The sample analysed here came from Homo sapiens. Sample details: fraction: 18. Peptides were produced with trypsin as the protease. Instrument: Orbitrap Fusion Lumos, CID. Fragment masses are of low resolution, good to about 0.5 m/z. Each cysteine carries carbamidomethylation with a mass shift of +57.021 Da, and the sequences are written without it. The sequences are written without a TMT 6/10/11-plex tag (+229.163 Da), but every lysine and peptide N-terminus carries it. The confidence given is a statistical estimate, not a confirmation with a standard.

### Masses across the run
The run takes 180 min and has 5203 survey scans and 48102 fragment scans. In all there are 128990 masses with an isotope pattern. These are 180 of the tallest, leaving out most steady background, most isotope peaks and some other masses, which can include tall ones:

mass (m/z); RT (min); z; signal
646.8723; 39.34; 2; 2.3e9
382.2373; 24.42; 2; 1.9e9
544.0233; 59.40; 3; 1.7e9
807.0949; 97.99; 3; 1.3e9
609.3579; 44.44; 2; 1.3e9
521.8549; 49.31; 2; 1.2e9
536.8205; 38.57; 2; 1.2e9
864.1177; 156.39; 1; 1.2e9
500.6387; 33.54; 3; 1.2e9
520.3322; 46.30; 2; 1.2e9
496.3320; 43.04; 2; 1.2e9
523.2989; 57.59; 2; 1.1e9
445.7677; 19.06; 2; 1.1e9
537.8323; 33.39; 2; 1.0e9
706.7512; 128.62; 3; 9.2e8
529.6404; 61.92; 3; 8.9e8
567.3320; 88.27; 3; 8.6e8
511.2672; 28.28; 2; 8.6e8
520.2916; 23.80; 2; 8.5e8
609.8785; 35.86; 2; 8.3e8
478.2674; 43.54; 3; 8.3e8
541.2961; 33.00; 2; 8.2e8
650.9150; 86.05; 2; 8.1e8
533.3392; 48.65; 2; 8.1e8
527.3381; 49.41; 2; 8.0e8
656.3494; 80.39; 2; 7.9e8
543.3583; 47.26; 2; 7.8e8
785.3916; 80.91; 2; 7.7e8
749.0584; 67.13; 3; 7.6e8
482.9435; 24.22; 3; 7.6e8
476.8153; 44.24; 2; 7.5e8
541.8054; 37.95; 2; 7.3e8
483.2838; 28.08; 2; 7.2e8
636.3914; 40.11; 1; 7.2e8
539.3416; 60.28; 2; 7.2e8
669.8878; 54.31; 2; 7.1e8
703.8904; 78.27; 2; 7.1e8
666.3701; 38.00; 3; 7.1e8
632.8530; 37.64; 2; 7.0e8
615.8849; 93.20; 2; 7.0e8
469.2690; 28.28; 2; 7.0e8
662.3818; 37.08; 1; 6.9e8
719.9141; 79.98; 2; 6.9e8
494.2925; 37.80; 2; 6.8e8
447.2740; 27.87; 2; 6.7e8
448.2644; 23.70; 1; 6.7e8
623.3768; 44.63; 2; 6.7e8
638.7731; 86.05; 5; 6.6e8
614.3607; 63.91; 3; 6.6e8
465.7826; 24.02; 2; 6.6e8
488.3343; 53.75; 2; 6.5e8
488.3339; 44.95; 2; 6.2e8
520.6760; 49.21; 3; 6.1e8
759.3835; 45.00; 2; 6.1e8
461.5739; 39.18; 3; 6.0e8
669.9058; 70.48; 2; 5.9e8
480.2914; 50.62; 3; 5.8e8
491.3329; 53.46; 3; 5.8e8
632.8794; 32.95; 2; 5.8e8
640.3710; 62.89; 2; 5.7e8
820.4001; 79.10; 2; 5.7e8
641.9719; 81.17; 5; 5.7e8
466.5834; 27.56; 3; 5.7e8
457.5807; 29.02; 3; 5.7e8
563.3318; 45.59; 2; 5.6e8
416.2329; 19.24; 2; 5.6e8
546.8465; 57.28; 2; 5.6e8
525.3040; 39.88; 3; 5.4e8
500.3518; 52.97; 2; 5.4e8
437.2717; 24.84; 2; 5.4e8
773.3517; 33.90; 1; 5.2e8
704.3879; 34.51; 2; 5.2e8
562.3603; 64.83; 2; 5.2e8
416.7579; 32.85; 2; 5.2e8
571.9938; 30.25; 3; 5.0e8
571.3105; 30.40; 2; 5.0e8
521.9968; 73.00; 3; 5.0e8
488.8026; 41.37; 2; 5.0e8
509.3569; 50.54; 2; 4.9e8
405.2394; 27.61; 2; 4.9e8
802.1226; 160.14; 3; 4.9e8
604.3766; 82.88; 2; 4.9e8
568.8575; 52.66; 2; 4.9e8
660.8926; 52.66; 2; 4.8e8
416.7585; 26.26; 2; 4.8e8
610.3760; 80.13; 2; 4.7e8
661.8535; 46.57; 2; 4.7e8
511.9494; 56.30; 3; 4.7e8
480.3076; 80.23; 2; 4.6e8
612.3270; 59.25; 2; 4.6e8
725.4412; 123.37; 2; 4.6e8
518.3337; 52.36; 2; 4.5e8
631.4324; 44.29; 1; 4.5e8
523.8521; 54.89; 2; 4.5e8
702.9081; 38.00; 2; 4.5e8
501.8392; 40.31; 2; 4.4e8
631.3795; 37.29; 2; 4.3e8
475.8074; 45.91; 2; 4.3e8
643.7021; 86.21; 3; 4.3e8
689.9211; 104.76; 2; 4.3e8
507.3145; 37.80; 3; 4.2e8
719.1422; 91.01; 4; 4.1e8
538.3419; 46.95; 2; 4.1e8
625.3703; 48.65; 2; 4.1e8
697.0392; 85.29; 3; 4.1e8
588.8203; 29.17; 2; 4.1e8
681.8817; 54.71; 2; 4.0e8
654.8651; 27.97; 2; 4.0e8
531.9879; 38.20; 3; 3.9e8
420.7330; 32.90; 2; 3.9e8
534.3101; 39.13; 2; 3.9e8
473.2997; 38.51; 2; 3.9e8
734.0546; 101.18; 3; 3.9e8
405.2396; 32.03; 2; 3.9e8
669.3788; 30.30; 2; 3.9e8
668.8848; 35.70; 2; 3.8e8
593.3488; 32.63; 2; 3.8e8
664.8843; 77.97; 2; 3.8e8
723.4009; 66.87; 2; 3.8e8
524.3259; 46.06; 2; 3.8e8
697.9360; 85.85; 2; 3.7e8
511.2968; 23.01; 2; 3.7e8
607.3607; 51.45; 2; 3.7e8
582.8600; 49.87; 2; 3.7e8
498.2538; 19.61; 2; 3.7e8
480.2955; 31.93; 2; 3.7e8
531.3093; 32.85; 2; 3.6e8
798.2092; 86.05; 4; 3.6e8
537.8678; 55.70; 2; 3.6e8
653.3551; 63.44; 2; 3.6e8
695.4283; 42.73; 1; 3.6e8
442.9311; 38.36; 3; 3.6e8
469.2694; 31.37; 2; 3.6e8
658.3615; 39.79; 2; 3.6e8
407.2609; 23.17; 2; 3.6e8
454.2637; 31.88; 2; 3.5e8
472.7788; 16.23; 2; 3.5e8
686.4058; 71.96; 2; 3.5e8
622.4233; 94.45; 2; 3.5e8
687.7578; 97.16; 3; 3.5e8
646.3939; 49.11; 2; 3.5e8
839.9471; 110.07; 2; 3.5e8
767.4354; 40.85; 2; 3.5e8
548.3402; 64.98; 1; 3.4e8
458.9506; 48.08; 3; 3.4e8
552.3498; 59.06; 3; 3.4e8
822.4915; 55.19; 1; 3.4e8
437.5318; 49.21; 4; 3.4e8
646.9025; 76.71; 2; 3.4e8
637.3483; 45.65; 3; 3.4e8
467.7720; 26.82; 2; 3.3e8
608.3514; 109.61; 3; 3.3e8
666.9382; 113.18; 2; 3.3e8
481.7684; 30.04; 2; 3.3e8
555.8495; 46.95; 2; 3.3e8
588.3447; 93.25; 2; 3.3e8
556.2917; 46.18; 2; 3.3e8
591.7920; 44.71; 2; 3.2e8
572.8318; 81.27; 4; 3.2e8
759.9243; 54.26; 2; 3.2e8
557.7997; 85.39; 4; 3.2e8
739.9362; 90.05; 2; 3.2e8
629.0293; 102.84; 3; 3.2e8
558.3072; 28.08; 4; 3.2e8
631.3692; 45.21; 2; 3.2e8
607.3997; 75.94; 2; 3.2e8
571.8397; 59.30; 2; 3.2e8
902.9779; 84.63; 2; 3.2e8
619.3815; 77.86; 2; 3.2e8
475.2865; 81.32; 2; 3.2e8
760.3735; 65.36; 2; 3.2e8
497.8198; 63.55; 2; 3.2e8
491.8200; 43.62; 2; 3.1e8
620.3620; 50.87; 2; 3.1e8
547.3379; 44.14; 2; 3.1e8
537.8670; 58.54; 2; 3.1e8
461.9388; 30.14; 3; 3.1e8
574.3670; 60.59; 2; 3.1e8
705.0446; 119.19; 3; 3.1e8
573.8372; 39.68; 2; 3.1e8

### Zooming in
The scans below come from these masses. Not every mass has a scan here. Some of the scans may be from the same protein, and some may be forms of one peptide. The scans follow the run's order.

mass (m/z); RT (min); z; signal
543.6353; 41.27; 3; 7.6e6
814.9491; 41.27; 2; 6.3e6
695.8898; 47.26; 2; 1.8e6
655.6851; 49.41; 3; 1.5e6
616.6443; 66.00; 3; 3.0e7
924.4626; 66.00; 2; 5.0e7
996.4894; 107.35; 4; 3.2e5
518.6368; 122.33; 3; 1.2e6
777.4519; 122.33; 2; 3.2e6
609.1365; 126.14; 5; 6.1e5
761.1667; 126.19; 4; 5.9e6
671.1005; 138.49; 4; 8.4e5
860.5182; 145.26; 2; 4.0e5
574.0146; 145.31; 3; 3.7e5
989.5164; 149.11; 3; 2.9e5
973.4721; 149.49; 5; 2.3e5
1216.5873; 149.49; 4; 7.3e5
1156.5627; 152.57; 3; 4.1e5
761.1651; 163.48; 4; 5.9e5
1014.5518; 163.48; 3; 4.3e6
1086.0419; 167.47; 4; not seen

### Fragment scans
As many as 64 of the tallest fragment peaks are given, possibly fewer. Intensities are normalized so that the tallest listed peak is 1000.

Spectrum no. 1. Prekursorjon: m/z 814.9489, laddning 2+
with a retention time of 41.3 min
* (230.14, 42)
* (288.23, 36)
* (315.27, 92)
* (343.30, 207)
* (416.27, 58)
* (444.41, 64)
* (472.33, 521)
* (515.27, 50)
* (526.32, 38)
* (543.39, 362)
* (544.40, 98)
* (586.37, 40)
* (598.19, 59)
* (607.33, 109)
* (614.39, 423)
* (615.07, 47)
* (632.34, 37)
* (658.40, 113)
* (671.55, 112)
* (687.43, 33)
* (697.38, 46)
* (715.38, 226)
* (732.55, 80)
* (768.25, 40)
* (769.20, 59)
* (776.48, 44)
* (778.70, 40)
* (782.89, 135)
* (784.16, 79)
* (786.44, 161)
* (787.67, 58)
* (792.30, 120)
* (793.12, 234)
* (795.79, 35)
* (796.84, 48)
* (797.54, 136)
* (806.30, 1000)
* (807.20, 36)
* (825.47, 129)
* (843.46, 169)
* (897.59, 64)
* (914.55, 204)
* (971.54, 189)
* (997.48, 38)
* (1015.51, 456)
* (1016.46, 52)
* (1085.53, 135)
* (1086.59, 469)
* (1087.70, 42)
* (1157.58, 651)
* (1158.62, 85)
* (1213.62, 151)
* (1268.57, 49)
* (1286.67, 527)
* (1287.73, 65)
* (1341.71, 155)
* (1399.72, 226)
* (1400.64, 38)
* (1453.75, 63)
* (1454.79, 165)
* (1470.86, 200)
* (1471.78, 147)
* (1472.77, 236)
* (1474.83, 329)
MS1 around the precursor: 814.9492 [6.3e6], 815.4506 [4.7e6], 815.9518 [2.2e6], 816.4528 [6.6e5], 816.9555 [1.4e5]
Peak identities:
288.23: y(2)
416.27: y(3)
658.40: y(5)
786.44: y(6)
914.55: y(7)
1015.51: y(8)
1086.59: y(9)
1157.58: y(10)
1286.67: y(11)
343.30: b(1)
472.33: b(2)
543.39: b(3)
614.39: b(4)
715.38: b(5)
843.46: b(6)
971.54: b(7)
1085.53: b(8)
1213.62: b(9)
1341.71: b(10)
1454.79: b(11)
897.59: y(7)-NH3
997.48: y(8)-H2O
1268.57: y(11)-H2O
697.38: b(5)-H2O
825.47: b(6)-H2O
315.27: a(1)
444.41: a(2)
515.27: a(3)
586.37: a(4)
687.43: a(5)
806.30: precursor-H2O++
1016.46: y(8) isotope
1087.70: y(9) isotope
1158.62: y(10) isotope
1287.73: y(11) isotope
Peptide matches:
* LEAATQQNQQLR, 0.99
From: Golgin subfamily A member 2 (GOLGA2, Q08379)

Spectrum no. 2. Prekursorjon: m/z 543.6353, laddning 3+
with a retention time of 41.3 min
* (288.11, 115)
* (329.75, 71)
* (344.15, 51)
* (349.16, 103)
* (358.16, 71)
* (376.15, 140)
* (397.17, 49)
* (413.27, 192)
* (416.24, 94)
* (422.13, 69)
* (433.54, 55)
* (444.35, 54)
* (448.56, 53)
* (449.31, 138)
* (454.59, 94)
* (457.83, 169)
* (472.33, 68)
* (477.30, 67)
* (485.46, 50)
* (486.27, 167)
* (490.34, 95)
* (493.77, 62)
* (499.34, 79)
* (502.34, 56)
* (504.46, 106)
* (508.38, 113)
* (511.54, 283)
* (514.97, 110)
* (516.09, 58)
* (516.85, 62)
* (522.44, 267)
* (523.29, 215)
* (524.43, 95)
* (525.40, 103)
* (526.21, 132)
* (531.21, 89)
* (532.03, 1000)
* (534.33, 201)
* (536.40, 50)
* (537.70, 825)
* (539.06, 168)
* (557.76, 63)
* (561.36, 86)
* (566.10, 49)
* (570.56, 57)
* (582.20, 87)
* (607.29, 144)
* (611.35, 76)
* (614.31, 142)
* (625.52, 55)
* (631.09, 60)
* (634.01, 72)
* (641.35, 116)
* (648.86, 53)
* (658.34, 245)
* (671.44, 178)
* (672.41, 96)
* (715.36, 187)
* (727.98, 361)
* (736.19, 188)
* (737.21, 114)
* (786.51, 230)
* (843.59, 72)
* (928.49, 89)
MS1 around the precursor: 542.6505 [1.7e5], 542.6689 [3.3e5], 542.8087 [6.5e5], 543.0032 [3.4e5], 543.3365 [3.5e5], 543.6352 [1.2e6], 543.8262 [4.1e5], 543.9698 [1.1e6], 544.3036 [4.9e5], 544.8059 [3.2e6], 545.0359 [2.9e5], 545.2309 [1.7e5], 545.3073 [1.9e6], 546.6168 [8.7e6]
Same neutral mass as scan 1, in a different charge state and at about the same time. Recurring here: that scan's b(2), b(4), b(5), y(2), y(3), y(5) and y(6).
Peak identities:
288.11: y(2)
416.24: y(3)
658.34: y(5)
329.75: y(5)++
786.51: y(6)
457.83: y(7)++
508.38: y(8)++
472.33: b(2)
614.31: b(4)
715.36: b(5)
486.27: b(7)++
607.29: b(9)++
671.44: b(10)++
727.98: b(11)++
413.27: b(6)-H2O++
477.30: b(7)-H2O++
534.33: b(8)-H2O++
444.35: a(2)
537.70: precursor-H2O+++
Peptide matches:
* LEAATQQNQQLR, 0.99
From: Golgin subfamily A member 2 (GOLGA2, Q08379)

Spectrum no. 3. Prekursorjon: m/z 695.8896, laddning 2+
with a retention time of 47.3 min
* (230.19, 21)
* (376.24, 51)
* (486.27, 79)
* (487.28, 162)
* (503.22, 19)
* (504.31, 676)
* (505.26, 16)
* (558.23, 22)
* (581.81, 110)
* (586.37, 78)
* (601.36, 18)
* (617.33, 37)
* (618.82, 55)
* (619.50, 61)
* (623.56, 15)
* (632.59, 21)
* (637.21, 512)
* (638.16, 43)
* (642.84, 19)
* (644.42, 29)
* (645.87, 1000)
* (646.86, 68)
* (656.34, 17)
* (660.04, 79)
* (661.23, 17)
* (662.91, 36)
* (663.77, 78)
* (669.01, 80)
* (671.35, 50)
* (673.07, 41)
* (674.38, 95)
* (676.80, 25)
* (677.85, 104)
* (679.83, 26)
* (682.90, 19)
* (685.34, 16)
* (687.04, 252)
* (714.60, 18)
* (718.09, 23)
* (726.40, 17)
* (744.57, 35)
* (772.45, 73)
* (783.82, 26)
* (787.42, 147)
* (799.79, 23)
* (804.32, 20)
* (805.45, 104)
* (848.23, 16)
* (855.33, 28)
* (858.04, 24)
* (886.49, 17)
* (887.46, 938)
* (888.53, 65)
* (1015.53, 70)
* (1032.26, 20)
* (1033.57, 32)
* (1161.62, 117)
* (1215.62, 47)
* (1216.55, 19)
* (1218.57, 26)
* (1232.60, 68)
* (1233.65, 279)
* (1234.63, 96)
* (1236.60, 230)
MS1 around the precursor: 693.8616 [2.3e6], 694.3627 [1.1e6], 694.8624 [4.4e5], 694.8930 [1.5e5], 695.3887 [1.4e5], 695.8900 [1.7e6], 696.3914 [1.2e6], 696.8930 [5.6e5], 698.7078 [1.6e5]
Peak identities:
376.24: y(1)
619.50: y(3)
805.45: y(4)
586.37: b(4)
772.45: b(5)
886.49: b(6)
1015.53: b(7)
787.42: y(4)-H2O
487.28: y(2)-H2O or y(6)-H2O++
687.04: precursor-H2O++
Peptide matches:
* AVEGWNEK, 0.90
From: UV-stimulated scaffold protein A (UVSSA, Q2YD98)

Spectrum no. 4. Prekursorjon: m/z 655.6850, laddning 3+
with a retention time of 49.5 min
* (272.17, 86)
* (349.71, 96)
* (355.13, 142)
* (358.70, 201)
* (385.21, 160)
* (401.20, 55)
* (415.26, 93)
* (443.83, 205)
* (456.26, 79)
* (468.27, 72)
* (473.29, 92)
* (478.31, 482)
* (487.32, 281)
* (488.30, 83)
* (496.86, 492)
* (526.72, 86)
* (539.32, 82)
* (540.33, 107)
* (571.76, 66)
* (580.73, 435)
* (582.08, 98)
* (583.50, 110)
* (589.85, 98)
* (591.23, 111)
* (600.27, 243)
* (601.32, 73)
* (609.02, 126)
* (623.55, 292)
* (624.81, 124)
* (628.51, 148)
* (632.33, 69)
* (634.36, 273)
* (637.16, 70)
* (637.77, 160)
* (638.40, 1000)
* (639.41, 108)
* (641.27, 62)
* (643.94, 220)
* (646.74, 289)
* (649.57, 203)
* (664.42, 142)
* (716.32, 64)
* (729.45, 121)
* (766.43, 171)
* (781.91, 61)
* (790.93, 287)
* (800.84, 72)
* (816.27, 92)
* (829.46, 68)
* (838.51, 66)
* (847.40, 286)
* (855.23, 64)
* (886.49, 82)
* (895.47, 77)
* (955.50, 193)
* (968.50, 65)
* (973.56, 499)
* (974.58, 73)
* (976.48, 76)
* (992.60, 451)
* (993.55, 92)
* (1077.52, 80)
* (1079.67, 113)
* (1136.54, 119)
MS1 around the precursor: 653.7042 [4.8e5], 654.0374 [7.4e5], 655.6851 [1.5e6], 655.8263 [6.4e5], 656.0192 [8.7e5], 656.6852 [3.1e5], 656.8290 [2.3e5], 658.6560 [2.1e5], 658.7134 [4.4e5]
Peak identities:
272.17: y(2)
385.21: y(3)
638.40: y(6)
766.43: y(7)
895.47: y(8)
992.60: y(9)
496.86: y(9)++
1079.67: y(10)
540.33: y(10)++
1136.54: y(11)
468.27: b(2)
716.32: b(4)
358.70: b(4)++
829.46: b(5)
415.26: b(5)++
886.49: b(6)
443.83: b(6)++
973.56: b(7)
487.32: b(7)++
600.27: b(9)++
664.42: b(10)++
790.93: b(13)++
847.40: b(14)++
955.50: b(7)-H2O
781.91: b(13)-H2O++
838.51: b(14)-H2O++
639.41: y(6) isotope
993.55: y(9) isotope
Peptide matches:
* THTM[Oxidation]LGSPEQPGVIPR, 0.99
From: Kinesin-like protein KIF22 (KIF22, Q14807)

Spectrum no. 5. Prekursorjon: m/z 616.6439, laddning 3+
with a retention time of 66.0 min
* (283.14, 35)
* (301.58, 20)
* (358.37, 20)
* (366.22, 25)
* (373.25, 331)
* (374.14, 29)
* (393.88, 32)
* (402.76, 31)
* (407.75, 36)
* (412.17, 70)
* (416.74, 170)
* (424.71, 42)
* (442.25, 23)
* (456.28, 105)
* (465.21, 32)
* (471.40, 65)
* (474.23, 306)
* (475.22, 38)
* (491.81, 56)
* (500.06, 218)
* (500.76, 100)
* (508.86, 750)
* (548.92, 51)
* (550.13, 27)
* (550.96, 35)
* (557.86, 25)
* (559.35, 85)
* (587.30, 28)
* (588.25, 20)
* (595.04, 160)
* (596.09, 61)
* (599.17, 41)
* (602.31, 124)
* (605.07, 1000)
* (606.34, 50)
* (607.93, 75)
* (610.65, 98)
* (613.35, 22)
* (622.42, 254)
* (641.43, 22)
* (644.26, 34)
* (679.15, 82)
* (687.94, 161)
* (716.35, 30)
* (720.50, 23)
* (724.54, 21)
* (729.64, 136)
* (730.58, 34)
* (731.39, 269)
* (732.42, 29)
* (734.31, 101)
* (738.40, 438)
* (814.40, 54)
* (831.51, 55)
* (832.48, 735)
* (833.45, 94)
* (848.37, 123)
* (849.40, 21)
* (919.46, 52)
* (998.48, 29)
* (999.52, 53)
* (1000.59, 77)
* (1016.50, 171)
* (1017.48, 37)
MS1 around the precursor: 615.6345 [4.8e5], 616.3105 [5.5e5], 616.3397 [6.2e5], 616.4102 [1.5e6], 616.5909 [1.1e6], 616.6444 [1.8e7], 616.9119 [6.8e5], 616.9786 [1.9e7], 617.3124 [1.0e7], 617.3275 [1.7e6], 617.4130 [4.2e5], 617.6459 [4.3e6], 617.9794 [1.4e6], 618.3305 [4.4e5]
Peak identities:
373.25: y(3)
474.23: y(4)
734.31: y(6)
848.37: y(7)
424.71: y(7)++
919.46: y(8)
1016.50: y(9)
508.86: y(9)++
559.35: y(10)++
471.40: b(2)
602.31: b(3)
731.39: b(4)
832.48: b(5)
1000.59: b(7)
500.76: b(7)++
557.86: b(8)++
622.42: b(9)++
687.94: b(10)++
738.40: b(11)++
456.28: y(4)-H2O
587.30: y(5)-H2O
716.35: y(6)-H2O
998.48: y(9)-H2O
814.40: b(5)-H2O
610.65: precursor-H2O+++
374.14: y(3) isotope
475.22: y(4) isotope
732.42: b(4) isotope
833.45: b(5) isotope
849.40: y(7) isotope
1017.48: y(9) isotope
Peptide matches:
* QLMETPANEMTPTR, 0.99
From: Cytosol aminopeptidase (LAP3, P28838)

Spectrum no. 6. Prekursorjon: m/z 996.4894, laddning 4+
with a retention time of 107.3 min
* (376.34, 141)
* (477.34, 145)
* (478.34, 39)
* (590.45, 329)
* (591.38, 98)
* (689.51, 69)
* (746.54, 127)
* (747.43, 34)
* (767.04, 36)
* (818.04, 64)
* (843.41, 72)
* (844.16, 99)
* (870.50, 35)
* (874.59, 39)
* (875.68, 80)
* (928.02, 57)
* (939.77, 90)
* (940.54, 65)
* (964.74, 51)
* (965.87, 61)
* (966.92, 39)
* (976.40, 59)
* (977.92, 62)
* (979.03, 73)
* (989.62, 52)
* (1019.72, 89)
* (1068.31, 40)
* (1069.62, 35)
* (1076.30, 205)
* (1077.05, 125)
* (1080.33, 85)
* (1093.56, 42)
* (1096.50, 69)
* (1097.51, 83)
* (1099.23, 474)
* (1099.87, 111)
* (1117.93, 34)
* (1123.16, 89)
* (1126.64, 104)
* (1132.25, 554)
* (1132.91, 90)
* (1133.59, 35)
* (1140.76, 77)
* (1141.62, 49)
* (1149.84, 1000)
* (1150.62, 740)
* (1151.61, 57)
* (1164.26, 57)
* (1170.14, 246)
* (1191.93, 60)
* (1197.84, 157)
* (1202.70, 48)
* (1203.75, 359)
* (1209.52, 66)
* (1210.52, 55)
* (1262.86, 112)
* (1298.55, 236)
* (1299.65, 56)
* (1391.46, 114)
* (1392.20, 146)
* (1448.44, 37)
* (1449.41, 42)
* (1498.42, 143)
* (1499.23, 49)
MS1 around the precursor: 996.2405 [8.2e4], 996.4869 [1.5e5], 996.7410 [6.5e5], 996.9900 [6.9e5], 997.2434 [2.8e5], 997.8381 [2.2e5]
Peak identities:
376.34: y(1)
477.34: y(2)
590.45: y(3)
689.51: y(4)
746.54: y(5)
874.59: y(6)
989.62: y(7)
1202.70: y(9)
1117.93: y(17)++
1123.16: y(24)+++
818.04: b(11)++
875.68: b(12)++
939.77: b(13)++
1019.72: b(14)++
1076.30: b(15)++
1149.84: b(16)++
1197.84: b(17)++
1262.86: b(18)++
1298.55: b(19)++
1391.46: b(20)++
1448.44: b(21)++
478.34: y(2) isotope
591.38: y(3) isotope
747.43: y(5) isotope
Peptide matches:
* SAGDGTDWEKEDQCLM[Oxidation]PEAWNVDQGVITK, 0.99
From: Striatin (STRN, O43815)

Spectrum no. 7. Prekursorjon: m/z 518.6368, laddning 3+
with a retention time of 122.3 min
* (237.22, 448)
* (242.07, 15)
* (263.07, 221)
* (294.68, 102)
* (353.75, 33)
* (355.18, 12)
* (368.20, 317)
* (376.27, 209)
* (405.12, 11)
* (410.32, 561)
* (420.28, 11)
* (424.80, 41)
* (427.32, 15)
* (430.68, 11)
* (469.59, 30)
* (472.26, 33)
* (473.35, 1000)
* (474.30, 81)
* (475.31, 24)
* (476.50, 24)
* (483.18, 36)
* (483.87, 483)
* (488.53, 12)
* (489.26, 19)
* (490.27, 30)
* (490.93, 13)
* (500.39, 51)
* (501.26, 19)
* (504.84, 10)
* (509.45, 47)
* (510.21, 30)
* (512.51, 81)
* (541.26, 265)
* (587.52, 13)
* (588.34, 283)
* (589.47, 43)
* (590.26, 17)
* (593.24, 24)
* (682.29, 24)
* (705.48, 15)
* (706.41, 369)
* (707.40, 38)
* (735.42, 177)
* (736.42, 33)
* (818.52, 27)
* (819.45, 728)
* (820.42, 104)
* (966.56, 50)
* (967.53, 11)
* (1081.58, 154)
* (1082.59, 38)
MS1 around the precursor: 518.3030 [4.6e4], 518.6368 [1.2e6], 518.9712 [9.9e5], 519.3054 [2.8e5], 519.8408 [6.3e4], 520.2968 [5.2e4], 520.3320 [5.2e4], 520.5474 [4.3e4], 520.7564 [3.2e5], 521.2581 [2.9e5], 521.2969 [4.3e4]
Peak identities:
376.27: y(1)
473.35: y(2)
237.22: y(2)++
588.34: y(3)
294.68: y(3)++
735.42: y(4)
368.20: y(4)++
424.80: y(5)++
593.24: b(3)
706.41: b(4)
353.75: b(4)++
819.45: b(5)
410.32: b(5)++
966.56: b(6)
483.87: b(6)++
1081.58: b(7)
541.26: b(7)++
472.26: y(6)-H2O++
474.30: y(2) isotope
589.47: y(3) isotope
707.40: b(4) isotope
736.42: y(4) isotope
820.42: b(5) isotope
967.53: b(6) isotope
1082.59: b(7) isotope
Peptide matches:
* TDFLIFDPK, 0.99
From: Heparanase (HPSE, Q9Y251)

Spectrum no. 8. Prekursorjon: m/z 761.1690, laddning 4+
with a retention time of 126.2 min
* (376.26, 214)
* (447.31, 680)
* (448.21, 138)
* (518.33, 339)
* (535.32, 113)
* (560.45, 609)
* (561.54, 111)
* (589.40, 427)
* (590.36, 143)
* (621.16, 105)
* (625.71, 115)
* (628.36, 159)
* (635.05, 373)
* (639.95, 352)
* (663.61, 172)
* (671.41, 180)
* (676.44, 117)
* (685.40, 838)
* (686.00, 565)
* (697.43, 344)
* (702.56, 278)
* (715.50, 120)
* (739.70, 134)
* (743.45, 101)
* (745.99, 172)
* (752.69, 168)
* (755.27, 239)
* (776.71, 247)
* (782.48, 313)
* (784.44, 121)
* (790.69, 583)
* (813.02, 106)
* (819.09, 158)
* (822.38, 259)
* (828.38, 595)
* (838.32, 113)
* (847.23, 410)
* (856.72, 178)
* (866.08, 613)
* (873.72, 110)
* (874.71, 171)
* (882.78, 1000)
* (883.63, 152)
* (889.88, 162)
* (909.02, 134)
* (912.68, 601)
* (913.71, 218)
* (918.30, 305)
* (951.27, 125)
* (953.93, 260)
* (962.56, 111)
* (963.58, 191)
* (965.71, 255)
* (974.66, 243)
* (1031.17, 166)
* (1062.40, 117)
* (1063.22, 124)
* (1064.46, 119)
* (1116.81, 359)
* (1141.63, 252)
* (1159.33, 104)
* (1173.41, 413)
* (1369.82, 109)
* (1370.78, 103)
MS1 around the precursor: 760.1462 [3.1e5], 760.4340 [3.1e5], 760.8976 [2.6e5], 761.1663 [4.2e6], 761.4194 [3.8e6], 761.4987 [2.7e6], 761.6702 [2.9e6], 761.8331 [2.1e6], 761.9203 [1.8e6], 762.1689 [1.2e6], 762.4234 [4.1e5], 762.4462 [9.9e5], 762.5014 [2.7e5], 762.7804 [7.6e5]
Peak identities:
376.26: y(1)
447.31: y(2)
560.45: y(3)
697.43: y(4)
776.71: y(12)++
518.33: y(12)+++
882.78: y(14)++
951.27: y(15)++
715.50: y(17)+++
671.41: b(4)
784.44: b(5)
1141.63: b(8)
639.95: b(9)++
745.99: b(11)++
874.71: b(13)++
918.30: b(14)++
974.66: b(15)++
1031.17: b(16)++
1116.81: b(18)++
1173.41: b(19)++
828.38: b(20)+++
963.58: y(7)-H2O
909.02: b(14)-H2O++
965.71: b(15)-H2O++
448.21: y(2) isotope
561.54: y(3) isotope
Peptide matches:
* EALQINQDHPDAWSLIGNLHLAK, 0.99
From: RNA polymerase-associated protein CTR9 homolog (CTR9, Q6PD62)

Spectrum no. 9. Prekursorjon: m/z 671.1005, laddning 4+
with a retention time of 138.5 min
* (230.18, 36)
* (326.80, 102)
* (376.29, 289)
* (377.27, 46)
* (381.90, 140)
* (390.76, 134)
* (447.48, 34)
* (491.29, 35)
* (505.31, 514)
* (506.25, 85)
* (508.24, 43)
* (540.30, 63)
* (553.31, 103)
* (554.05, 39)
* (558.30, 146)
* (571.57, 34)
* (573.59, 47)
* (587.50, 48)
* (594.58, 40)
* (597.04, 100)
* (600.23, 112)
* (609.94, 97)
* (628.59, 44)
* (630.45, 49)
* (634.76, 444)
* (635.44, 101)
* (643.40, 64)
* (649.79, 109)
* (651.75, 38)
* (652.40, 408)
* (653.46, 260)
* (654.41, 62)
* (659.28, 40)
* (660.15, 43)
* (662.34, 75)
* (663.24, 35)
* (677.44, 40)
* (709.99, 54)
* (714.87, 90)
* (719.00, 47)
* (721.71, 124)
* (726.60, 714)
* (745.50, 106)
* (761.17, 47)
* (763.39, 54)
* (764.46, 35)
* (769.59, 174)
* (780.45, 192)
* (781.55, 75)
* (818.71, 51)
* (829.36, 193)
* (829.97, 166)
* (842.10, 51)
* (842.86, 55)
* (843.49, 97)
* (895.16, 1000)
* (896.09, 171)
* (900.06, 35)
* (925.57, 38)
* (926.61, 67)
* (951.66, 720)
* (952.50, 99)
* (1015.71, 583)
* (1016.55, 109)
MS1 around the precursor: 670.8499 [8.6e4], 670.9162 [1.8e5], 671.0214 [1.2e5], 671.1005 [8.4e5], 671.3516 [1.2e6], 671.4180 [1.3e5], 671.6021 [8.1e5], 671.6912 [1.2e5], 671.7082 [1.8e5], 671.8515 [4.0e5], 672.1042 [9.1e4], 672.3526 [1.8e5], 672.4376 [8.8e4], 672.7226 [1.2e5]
Peak identities:
376.29: y(1)
505.31: y(2)
652.40: y(3)
326.80: y(3)++
780.45: y(4)
390.76: y(4)++
447.48: y(5)++
745.50: y(16)+++
609.94: b(8)++
714.87: b(10)++
829.36: b(12)++
895.16: b(13)++
951.66: b(14)++
1015.71: b(15)++
635.44: y(3)-NH3
649.79: b(9)-NH3++ or b(9)-H2O++
506.25: y(2) isotope
781.55: y(4) isotope
Peptide matches:
* FADTRPWDPLNDMIQFEK, 0.99
From: Oxysterol-binding protein-related protein 8 (OSBPL8, Q9BZF1)

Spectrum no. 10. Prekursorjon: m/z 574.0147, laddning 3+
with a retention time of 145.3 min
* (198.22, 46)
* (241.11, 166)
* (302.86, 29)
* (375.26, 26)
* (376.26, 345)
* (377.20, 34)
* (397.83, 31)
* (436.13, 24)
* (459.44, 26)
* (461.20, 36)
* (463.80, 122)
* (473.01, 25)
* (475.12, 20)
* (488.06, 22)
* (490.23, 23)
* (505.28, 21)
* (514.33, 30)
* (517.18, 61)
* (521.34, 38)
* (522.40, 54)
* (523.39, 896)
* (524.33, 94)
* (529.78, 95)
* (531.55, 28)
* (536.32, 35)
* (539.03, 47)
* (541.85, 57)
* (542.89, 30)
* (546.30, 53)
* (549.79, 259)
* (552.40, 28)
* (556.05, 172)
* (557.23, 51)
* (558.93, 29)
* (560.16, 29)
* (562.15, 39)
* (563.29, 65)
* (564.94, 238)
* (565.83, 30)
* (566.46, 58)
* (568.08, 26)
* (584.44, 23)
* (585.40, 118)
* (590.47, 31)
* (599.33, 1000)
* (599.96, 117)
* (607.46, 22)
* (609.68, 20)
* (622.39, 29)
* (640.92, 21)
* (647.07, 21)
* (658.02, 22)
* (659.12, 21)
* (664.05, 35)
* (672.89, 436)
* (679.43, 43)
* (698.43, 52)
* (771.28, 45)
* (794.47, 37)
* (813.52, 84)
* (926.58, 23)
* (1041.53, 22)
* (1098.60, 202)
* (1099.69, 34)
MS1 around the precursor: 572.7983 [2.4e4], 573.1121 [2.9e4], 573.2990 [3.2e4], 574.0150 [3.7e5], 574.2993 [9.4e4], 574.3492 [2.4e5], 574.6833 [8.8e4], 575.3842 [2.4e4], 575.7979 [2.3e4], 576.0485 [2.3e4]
Peak identities:
376.26: y(1)
523.39: y(2)
622.39: y(3)
679.43: y(4)
794.47: y(5)
397.83: y(5)++
585.40: b(3)
698.43: b(4)
813.52: b(5)
926.58: b(6)
463.80: b(6)++
1041.53: b(7)
521.34: b(7)++
1098.60: b(8)
549.79: b(8)++
599.33: b(9)++
672.89: b(10)++
377.20: y(1) isotope
524.33: y(2) isotope
1099.69: b(8) isotope
Peptide matches:
* LLEIDIDGVFK, 0.99
From: DNA polymerase alpha catalytic subunit (POLA1, P09884)

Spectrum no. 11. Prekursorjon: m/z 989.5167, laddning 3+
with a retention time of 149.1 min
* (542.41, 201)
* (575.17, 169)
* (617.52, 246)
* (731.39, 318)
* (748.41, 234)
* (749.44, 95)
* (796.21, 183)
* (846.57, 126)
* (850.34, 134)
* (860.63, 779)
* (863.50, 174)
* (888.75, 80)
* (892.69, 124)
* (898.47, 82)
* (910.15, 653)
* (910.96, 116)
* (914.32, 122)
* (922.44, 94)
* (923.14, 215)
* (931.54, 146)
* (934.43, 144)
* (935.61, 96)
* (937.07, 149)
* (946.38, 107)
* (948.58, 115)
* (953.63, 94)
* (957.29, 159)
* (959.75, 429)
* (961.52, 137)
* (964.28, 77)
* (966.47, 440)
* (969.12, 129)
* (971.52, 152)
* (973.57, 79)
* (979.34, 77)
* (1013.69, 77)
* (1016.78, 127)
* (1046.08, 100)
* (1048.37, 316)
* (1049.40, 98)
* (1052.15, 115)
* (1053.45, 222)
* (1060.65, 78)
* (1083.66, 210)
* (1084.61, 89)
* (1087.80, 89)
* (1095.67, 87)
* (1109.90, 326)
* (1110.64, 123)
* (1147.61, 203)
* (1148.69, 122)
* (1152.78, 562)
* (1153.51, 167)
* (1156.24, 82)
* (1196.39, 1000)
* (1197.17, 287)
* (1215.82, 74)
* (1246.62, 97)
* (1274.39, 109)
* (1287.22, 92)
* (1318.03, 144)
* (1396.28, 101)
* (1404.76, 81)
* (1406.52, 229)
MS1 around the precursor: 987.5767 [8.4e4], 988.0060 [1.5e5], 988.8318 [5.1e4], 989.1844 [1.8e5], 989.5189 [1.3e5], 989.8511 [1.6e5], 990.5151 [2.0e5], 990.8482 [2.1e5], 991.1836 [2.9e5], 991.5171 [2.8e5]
Peak identities:
748.41: y(6)
863.50: y(7)
934.43: y(8)
1048.37: y(9)
1147.61: y(10)
1246.62: y(11)
931.54: y(16)++
617.52: b(6)++
860.63: b(10)++
910.15: b(11)++
959.75: b(12)++
1016.78: b(13)++
1052.15: b(14)++
1109.90: b(15)++
1274.39: b(18)++
1396.28: b(20)++
1215.82: b(6)-H2O
892.69: a(3)
731.39: b(8)++ or y(6)-NH3
749.44: y(6) isotope
935.61: y(8) isotope
1049.40: y(9) isotope
1148.69: y(10) isotope
Peptide matches:
* FWKPSEVEEEVVNADISEMLR with an M+1 precursor, 0.99
From: UV-stimulated scaffold protein A (UVSSA, Q2YD98)

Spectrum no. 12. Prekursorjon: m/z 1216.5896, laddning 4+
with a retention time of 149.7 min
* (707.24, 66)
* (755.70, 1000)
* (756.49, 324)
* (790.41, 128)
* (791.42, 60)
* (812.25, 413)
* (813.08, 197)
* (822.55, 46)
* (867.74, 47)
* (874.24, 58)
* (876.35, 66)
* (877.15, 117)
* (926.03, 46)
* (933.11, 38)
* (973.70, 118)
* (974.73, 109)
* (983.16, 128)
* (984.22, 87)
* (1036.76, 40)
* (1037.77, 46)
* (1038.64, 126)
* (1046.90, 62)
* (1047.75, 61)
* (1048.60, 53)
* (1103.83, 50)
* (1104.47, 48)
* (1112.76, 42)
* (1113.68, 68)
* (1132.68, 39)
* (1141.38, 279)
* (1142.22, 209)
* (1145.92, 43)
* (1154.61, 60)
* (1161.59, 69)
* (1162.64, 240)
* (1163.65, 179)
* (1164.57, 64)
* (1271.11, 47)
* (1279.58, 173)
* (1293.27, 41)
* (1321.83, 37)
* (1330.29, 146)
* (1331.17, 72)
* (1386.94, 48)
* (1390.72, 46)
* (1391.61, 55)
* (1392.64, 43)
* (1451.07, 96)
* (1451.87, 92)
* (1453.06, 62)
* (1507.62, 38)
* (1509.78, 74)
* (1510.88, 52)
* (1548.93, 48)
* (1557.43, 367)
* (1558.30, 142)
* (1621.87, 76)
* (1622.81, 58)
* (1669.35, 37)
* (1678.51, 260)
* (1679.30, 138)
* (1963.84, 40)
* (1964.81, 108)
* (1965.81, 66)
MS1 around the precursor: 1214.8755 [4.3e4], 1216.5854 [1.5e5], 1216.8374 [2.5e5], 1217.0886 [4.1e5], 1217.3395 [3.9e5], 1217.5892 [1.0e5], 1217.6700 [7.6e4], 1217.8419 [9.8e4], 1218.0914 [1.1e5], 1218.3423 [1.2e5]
Peak identities:
822.55: y(5)
1162.64: y(8)
1509.78: y(11)
755.70: y(11)++
812.25: y(12)++
926.03: y(14)++
1964.81: y(15)
983.16: y(15)++
1112.76: y(17)++
1141.38: y(18)++
1279.58: y(20)++
1451.07: y(23)++
790.41: b(5)
1390.72: b(11)
1963.84: b(16)
791.42: b(5) isotope
1163.65: y(8) isotope
1510.88: y(11) isotope
1965.81: y(15) isotope
Peptide matches:
* TEGLCPDSATEEEDTVELTEFGMQNVEIPHLPQDFEVAK, 0.90
From: Protein mono-ADP-ribosyltransferase PARP4 (PARP4, Q9UKK3)

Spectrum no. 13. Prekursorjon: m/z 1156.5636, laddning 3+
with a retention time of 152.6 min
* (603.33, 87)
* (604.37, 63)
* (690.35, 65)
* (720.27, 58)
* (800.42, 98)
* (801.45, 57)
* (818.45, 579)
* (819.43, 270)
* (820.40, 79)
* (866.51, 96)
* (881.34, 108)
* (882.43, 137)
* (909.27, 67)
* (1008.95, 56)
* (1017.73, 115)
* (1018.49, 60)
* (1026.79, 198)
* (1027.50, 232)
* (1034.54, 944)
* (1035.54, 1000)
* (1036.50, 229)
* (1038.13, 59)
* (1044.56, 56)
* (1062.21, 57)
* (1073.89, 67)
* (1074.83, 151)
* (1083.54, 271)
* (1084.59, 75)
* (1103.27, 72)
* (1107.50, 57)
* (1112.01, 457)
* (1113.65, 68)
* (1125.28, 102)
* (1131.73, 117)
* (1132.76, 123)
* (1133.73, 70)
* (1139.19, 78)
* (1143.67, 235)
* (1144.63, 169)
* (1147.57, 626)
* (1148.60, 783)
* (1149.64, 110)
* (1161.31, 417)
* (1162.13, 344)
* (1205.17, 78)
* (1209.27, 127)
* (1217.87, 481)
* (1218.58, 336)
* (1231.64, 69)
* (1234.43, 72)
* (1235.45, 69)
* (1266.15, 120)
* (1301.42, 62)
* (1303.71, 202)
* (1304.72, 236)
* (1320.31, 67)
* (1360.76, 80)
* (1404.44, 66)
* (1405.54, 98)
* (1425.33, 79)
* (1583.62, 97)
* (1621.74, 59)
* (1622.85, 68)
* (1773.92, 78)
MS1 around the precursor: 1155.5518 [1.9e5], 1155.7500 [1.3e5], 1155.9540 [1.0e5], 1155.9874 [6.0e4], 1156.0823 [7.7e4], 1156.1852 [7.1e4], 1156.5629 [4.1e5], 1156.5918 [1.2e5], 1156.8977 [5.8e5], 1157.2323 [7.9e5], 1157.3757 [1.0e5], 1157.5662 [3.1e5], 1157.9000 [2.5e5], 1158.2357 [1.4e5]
Peak identities:
866.51: y(7)
1034.54: y(9)
1147.57: y(10)
1303.71: y(12)
603.33: b(3)
690.35: b(4)
818.45: b(5)
1044.56: b(7)
1143.67: b(8)
1621.74: b(12)
1026.79: b(16)++
1161.31: b(19)++
1217.87: b(20)++
1266.15: b(21)++
800.42: b(5)-H2O
1027.50: b(7)-NH3
1017.73: b(16)-H2O++
819.43: b(5) isotope
1144.63: b(8) isotope
1622.85: b(12) isotope
Peptide matches:
* MELSQPEVSEDFEEDGLGVLPAFTSNLER, 0.90
From: Protein mono-ADP-ribosyltransferase PARP4 (PARP4, Q9UKK3)

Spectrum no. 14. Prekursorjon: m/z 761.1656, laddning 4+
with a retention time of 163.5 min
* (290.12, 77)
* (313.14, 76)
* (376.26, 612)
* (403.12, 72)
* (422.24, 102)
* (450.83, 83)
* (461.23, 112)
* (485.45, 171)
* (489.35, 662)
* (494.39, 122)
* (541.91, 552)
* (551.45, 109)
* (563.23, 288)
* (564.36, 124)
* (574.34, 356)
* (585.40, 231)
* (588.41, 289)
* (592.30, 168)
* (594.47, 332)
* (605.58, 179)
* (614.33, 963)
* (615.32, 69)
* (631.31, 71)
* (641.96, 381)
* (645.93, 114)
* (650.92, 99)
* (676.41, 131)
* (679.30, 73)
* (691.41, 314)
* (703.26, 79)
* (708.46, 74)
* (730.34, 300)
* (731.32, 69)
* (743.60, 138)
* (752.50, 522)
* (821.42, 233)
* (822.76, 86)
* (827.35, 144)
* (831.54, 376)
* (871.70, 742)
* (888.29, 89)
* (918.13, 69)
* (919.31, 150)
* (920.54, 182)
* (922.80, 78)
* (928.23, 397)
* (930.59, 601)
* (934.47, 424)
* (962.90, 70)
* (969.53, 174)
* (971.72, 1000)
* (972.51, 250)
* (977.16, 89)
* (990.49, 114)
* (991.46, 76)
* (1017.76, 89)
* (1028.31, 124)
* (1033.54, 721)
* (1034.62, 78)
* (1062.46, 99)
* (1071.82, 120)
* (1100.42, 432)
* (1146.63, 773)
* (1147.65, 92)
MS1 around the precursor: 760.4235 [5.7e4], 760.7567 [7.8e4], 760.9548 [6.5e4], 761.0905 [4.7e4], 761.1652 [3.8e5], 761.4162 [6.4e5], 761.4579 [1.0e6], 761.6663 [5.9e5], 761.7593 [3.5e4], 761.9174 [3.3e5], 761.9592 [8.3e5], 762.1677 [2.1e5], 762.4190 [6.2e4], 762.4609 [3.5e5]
Peak identities:
290.12: y(2)
403.12: y(3)
563.23: y(4)
676.41: y(5)
919.31: y(7)
990.49: y(8)
822.76: y(14)++
871.70: y(15)++
928.23: y(16)++
971.72: y(17)++
1028.31: y(18)++
1071.82: y(19)++
574.34: b(4)
631.31: b(5)
730.34: b(6)
494.39: b(9)++
920.54: b(17)++
977.16: b(18)++
969.53: b(9)-H2O
1017.76: b(19)-H2O++
1062.46: b(20)++ or y(19)-H2O++
1100.42: y(20)++ or b(10)
564.36: y(4) isotope
731.32: b(6) isotope
991.46: y(8) isotope
Peptide matches:
* GEGTGVLGSLSLPLSELLVADQLCLDR, 0.99
From: Extended synaptotagmin-1 (ESYT1, Q9BSJ8)

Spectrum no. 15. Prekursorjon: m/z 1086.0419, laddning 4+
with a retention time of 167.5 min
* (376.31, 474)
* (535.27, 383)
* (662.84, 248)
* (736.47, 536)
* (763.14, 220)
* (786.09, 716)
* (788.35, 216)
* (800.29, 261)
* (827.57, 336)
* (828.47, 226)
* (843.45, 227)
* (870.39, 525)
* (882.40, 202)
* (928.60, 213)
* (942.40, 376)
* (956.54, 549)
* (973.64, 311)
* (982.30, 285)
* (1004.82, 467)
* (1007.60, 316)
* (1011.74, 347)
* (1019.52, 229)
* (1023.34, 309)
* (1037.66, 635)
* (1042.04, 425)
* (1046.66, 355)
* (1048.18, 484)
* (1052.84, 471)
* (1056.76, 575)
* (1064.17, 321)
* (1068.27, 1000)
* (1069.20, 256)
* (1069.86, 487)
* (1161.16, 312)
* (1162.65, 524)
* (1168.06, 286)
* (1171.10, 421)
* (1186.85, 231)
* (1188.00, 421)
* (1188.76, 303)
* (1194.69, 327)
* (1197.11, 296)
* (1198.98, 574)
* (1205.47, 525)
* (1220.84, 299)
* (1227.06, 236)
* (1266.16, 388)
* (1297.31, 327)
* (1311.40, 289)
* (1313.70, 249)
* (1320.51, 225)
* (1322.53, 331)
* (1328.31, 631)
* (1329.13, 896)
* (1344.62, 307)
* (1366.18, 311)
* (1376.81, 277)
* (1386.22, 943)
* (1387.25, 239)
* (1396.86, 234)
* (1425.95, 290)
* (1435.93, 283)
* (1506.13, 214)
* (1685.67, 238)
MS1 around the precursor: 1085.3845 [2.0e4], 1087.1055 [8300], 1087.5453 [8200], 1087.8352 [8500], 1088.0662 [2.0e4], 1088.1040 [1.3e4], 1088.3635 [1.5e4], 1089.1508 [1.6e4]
Peak identities:
376.31: y(1)
882.40: y(5)
1011.74: y(6)
1344.62: y(9)
1171.10: y(20)++
1328.31: y(23)++
827.57: b(5)
956.54: b(6)
1685.67: b(13)
1329.13: b(23)++
1376.81: y(24)-H2O++
928.60: a(6)
843.45: b(13)++ or y(13)++
828.47: b(5) isotope
Peptide matches:
* QIQDLELSSVEVDPCGDAQAAAEGAVLGLYEYDDLK with an M+1 precursor, 0.70
* QIQDLELSSVEVDPCGDAQ[Deamidated]AAAEGAVLGLYEYDDLK, 0.15
From: Cytosol aminopeptidase (LAP3, P28838)

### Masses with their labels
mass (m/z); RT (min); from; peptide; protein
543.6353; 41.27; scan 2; LEAATQQNQQLR; GOLGA2
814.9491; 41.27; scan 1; LEAATQQNQQLR; GOLGA2
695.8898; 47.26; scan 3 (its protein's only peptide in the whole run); AVEGWNEK; UVSSA (rests on one peptide)
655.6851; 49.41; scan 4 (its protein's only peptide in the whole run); THTM[Oxidation]LGSPEQPGVIPR; KIF22 (rests on one peptide)
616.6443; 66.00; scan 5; QLMETPANEMTPTR; LAP3
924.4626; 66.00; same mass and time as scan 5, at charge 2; QLMETPANEMTPTR; LAP3
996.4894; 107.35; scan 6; SAGDGTDWEKEDQCLM[Oxidation]PEAWNVDQGVITK; STRN
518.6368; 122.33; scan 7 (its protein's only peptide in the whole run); TDFLIFDPK; HPSE (rests on one peptide)
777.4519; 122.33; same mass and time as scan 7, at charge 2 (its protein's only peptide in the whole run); TDFLIFDPK; HPSE (rests on one peptide)
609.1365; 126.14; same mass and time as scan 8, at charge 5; EALQINQDHPDAWSLIGNLHLAK; CTR9
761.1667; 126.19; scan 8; EALQINQDHPDAWSLIGNLHLAK; CTR9
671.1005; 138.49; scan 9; FADTRPWDPLNDMIQFEK; OSBPL8
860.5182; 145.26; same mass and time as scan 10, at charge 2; LLEIDIDGVFK; POLA1
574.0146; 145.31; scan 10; LLEIDIDGVFK; POLA1
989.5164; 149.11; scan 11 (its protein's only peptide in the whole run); FWKPSEVEEEVVNADISEMLR with an M+1 precursor; UVSSA (rests on one peptide)
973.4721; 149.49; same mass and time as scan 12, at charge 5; TEGLCPDSATEEEDTVELTEFGMQNVEIPHLPQDFEVAK; PARP4
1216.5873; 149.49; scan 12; TEGLCPDSATEEEDTVELTEFGMQNVEIPHLPQDFEVAK; PARP4
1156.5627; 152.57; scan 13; MELSQPEVSEDFEEDGLGVLPAFTSNLER; PARP4
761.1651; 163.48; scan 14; GEGTGVLGSLSLPLSELLVADQLCLDR; ESYT1
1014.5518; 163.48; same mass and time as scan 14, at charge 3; GEGTGVLGSLSLPLSELLVADQLCLDR; ESYT1
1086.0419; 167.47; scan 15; QIQDLELSSVEVDPCGDAQAAAEGAVLGLYEYDDLK with an M+1 precursor (uncertain); LAP3

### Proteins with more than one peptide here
- Scans 3 and 11: 2 peptides of UV-stimulated scaffold protein A (UVSSA, Q2YD98). These scans cover residues 116-123 and 530-550 of its 709 residues.
- Scans 5 and 15: 2 peptides of Cytosol aminopeptidase (LAP3, P28838). These scans cover residues 131-166 and 201-214 of its 519 residues.
- Scans 12 and 13: 2 peptides of Protein mono-ADP-ribosyltransferase PARP4 (PARP4, Q9UKK3). These scans cover residues 115-153 and 1250-1278 of its 1724 residues.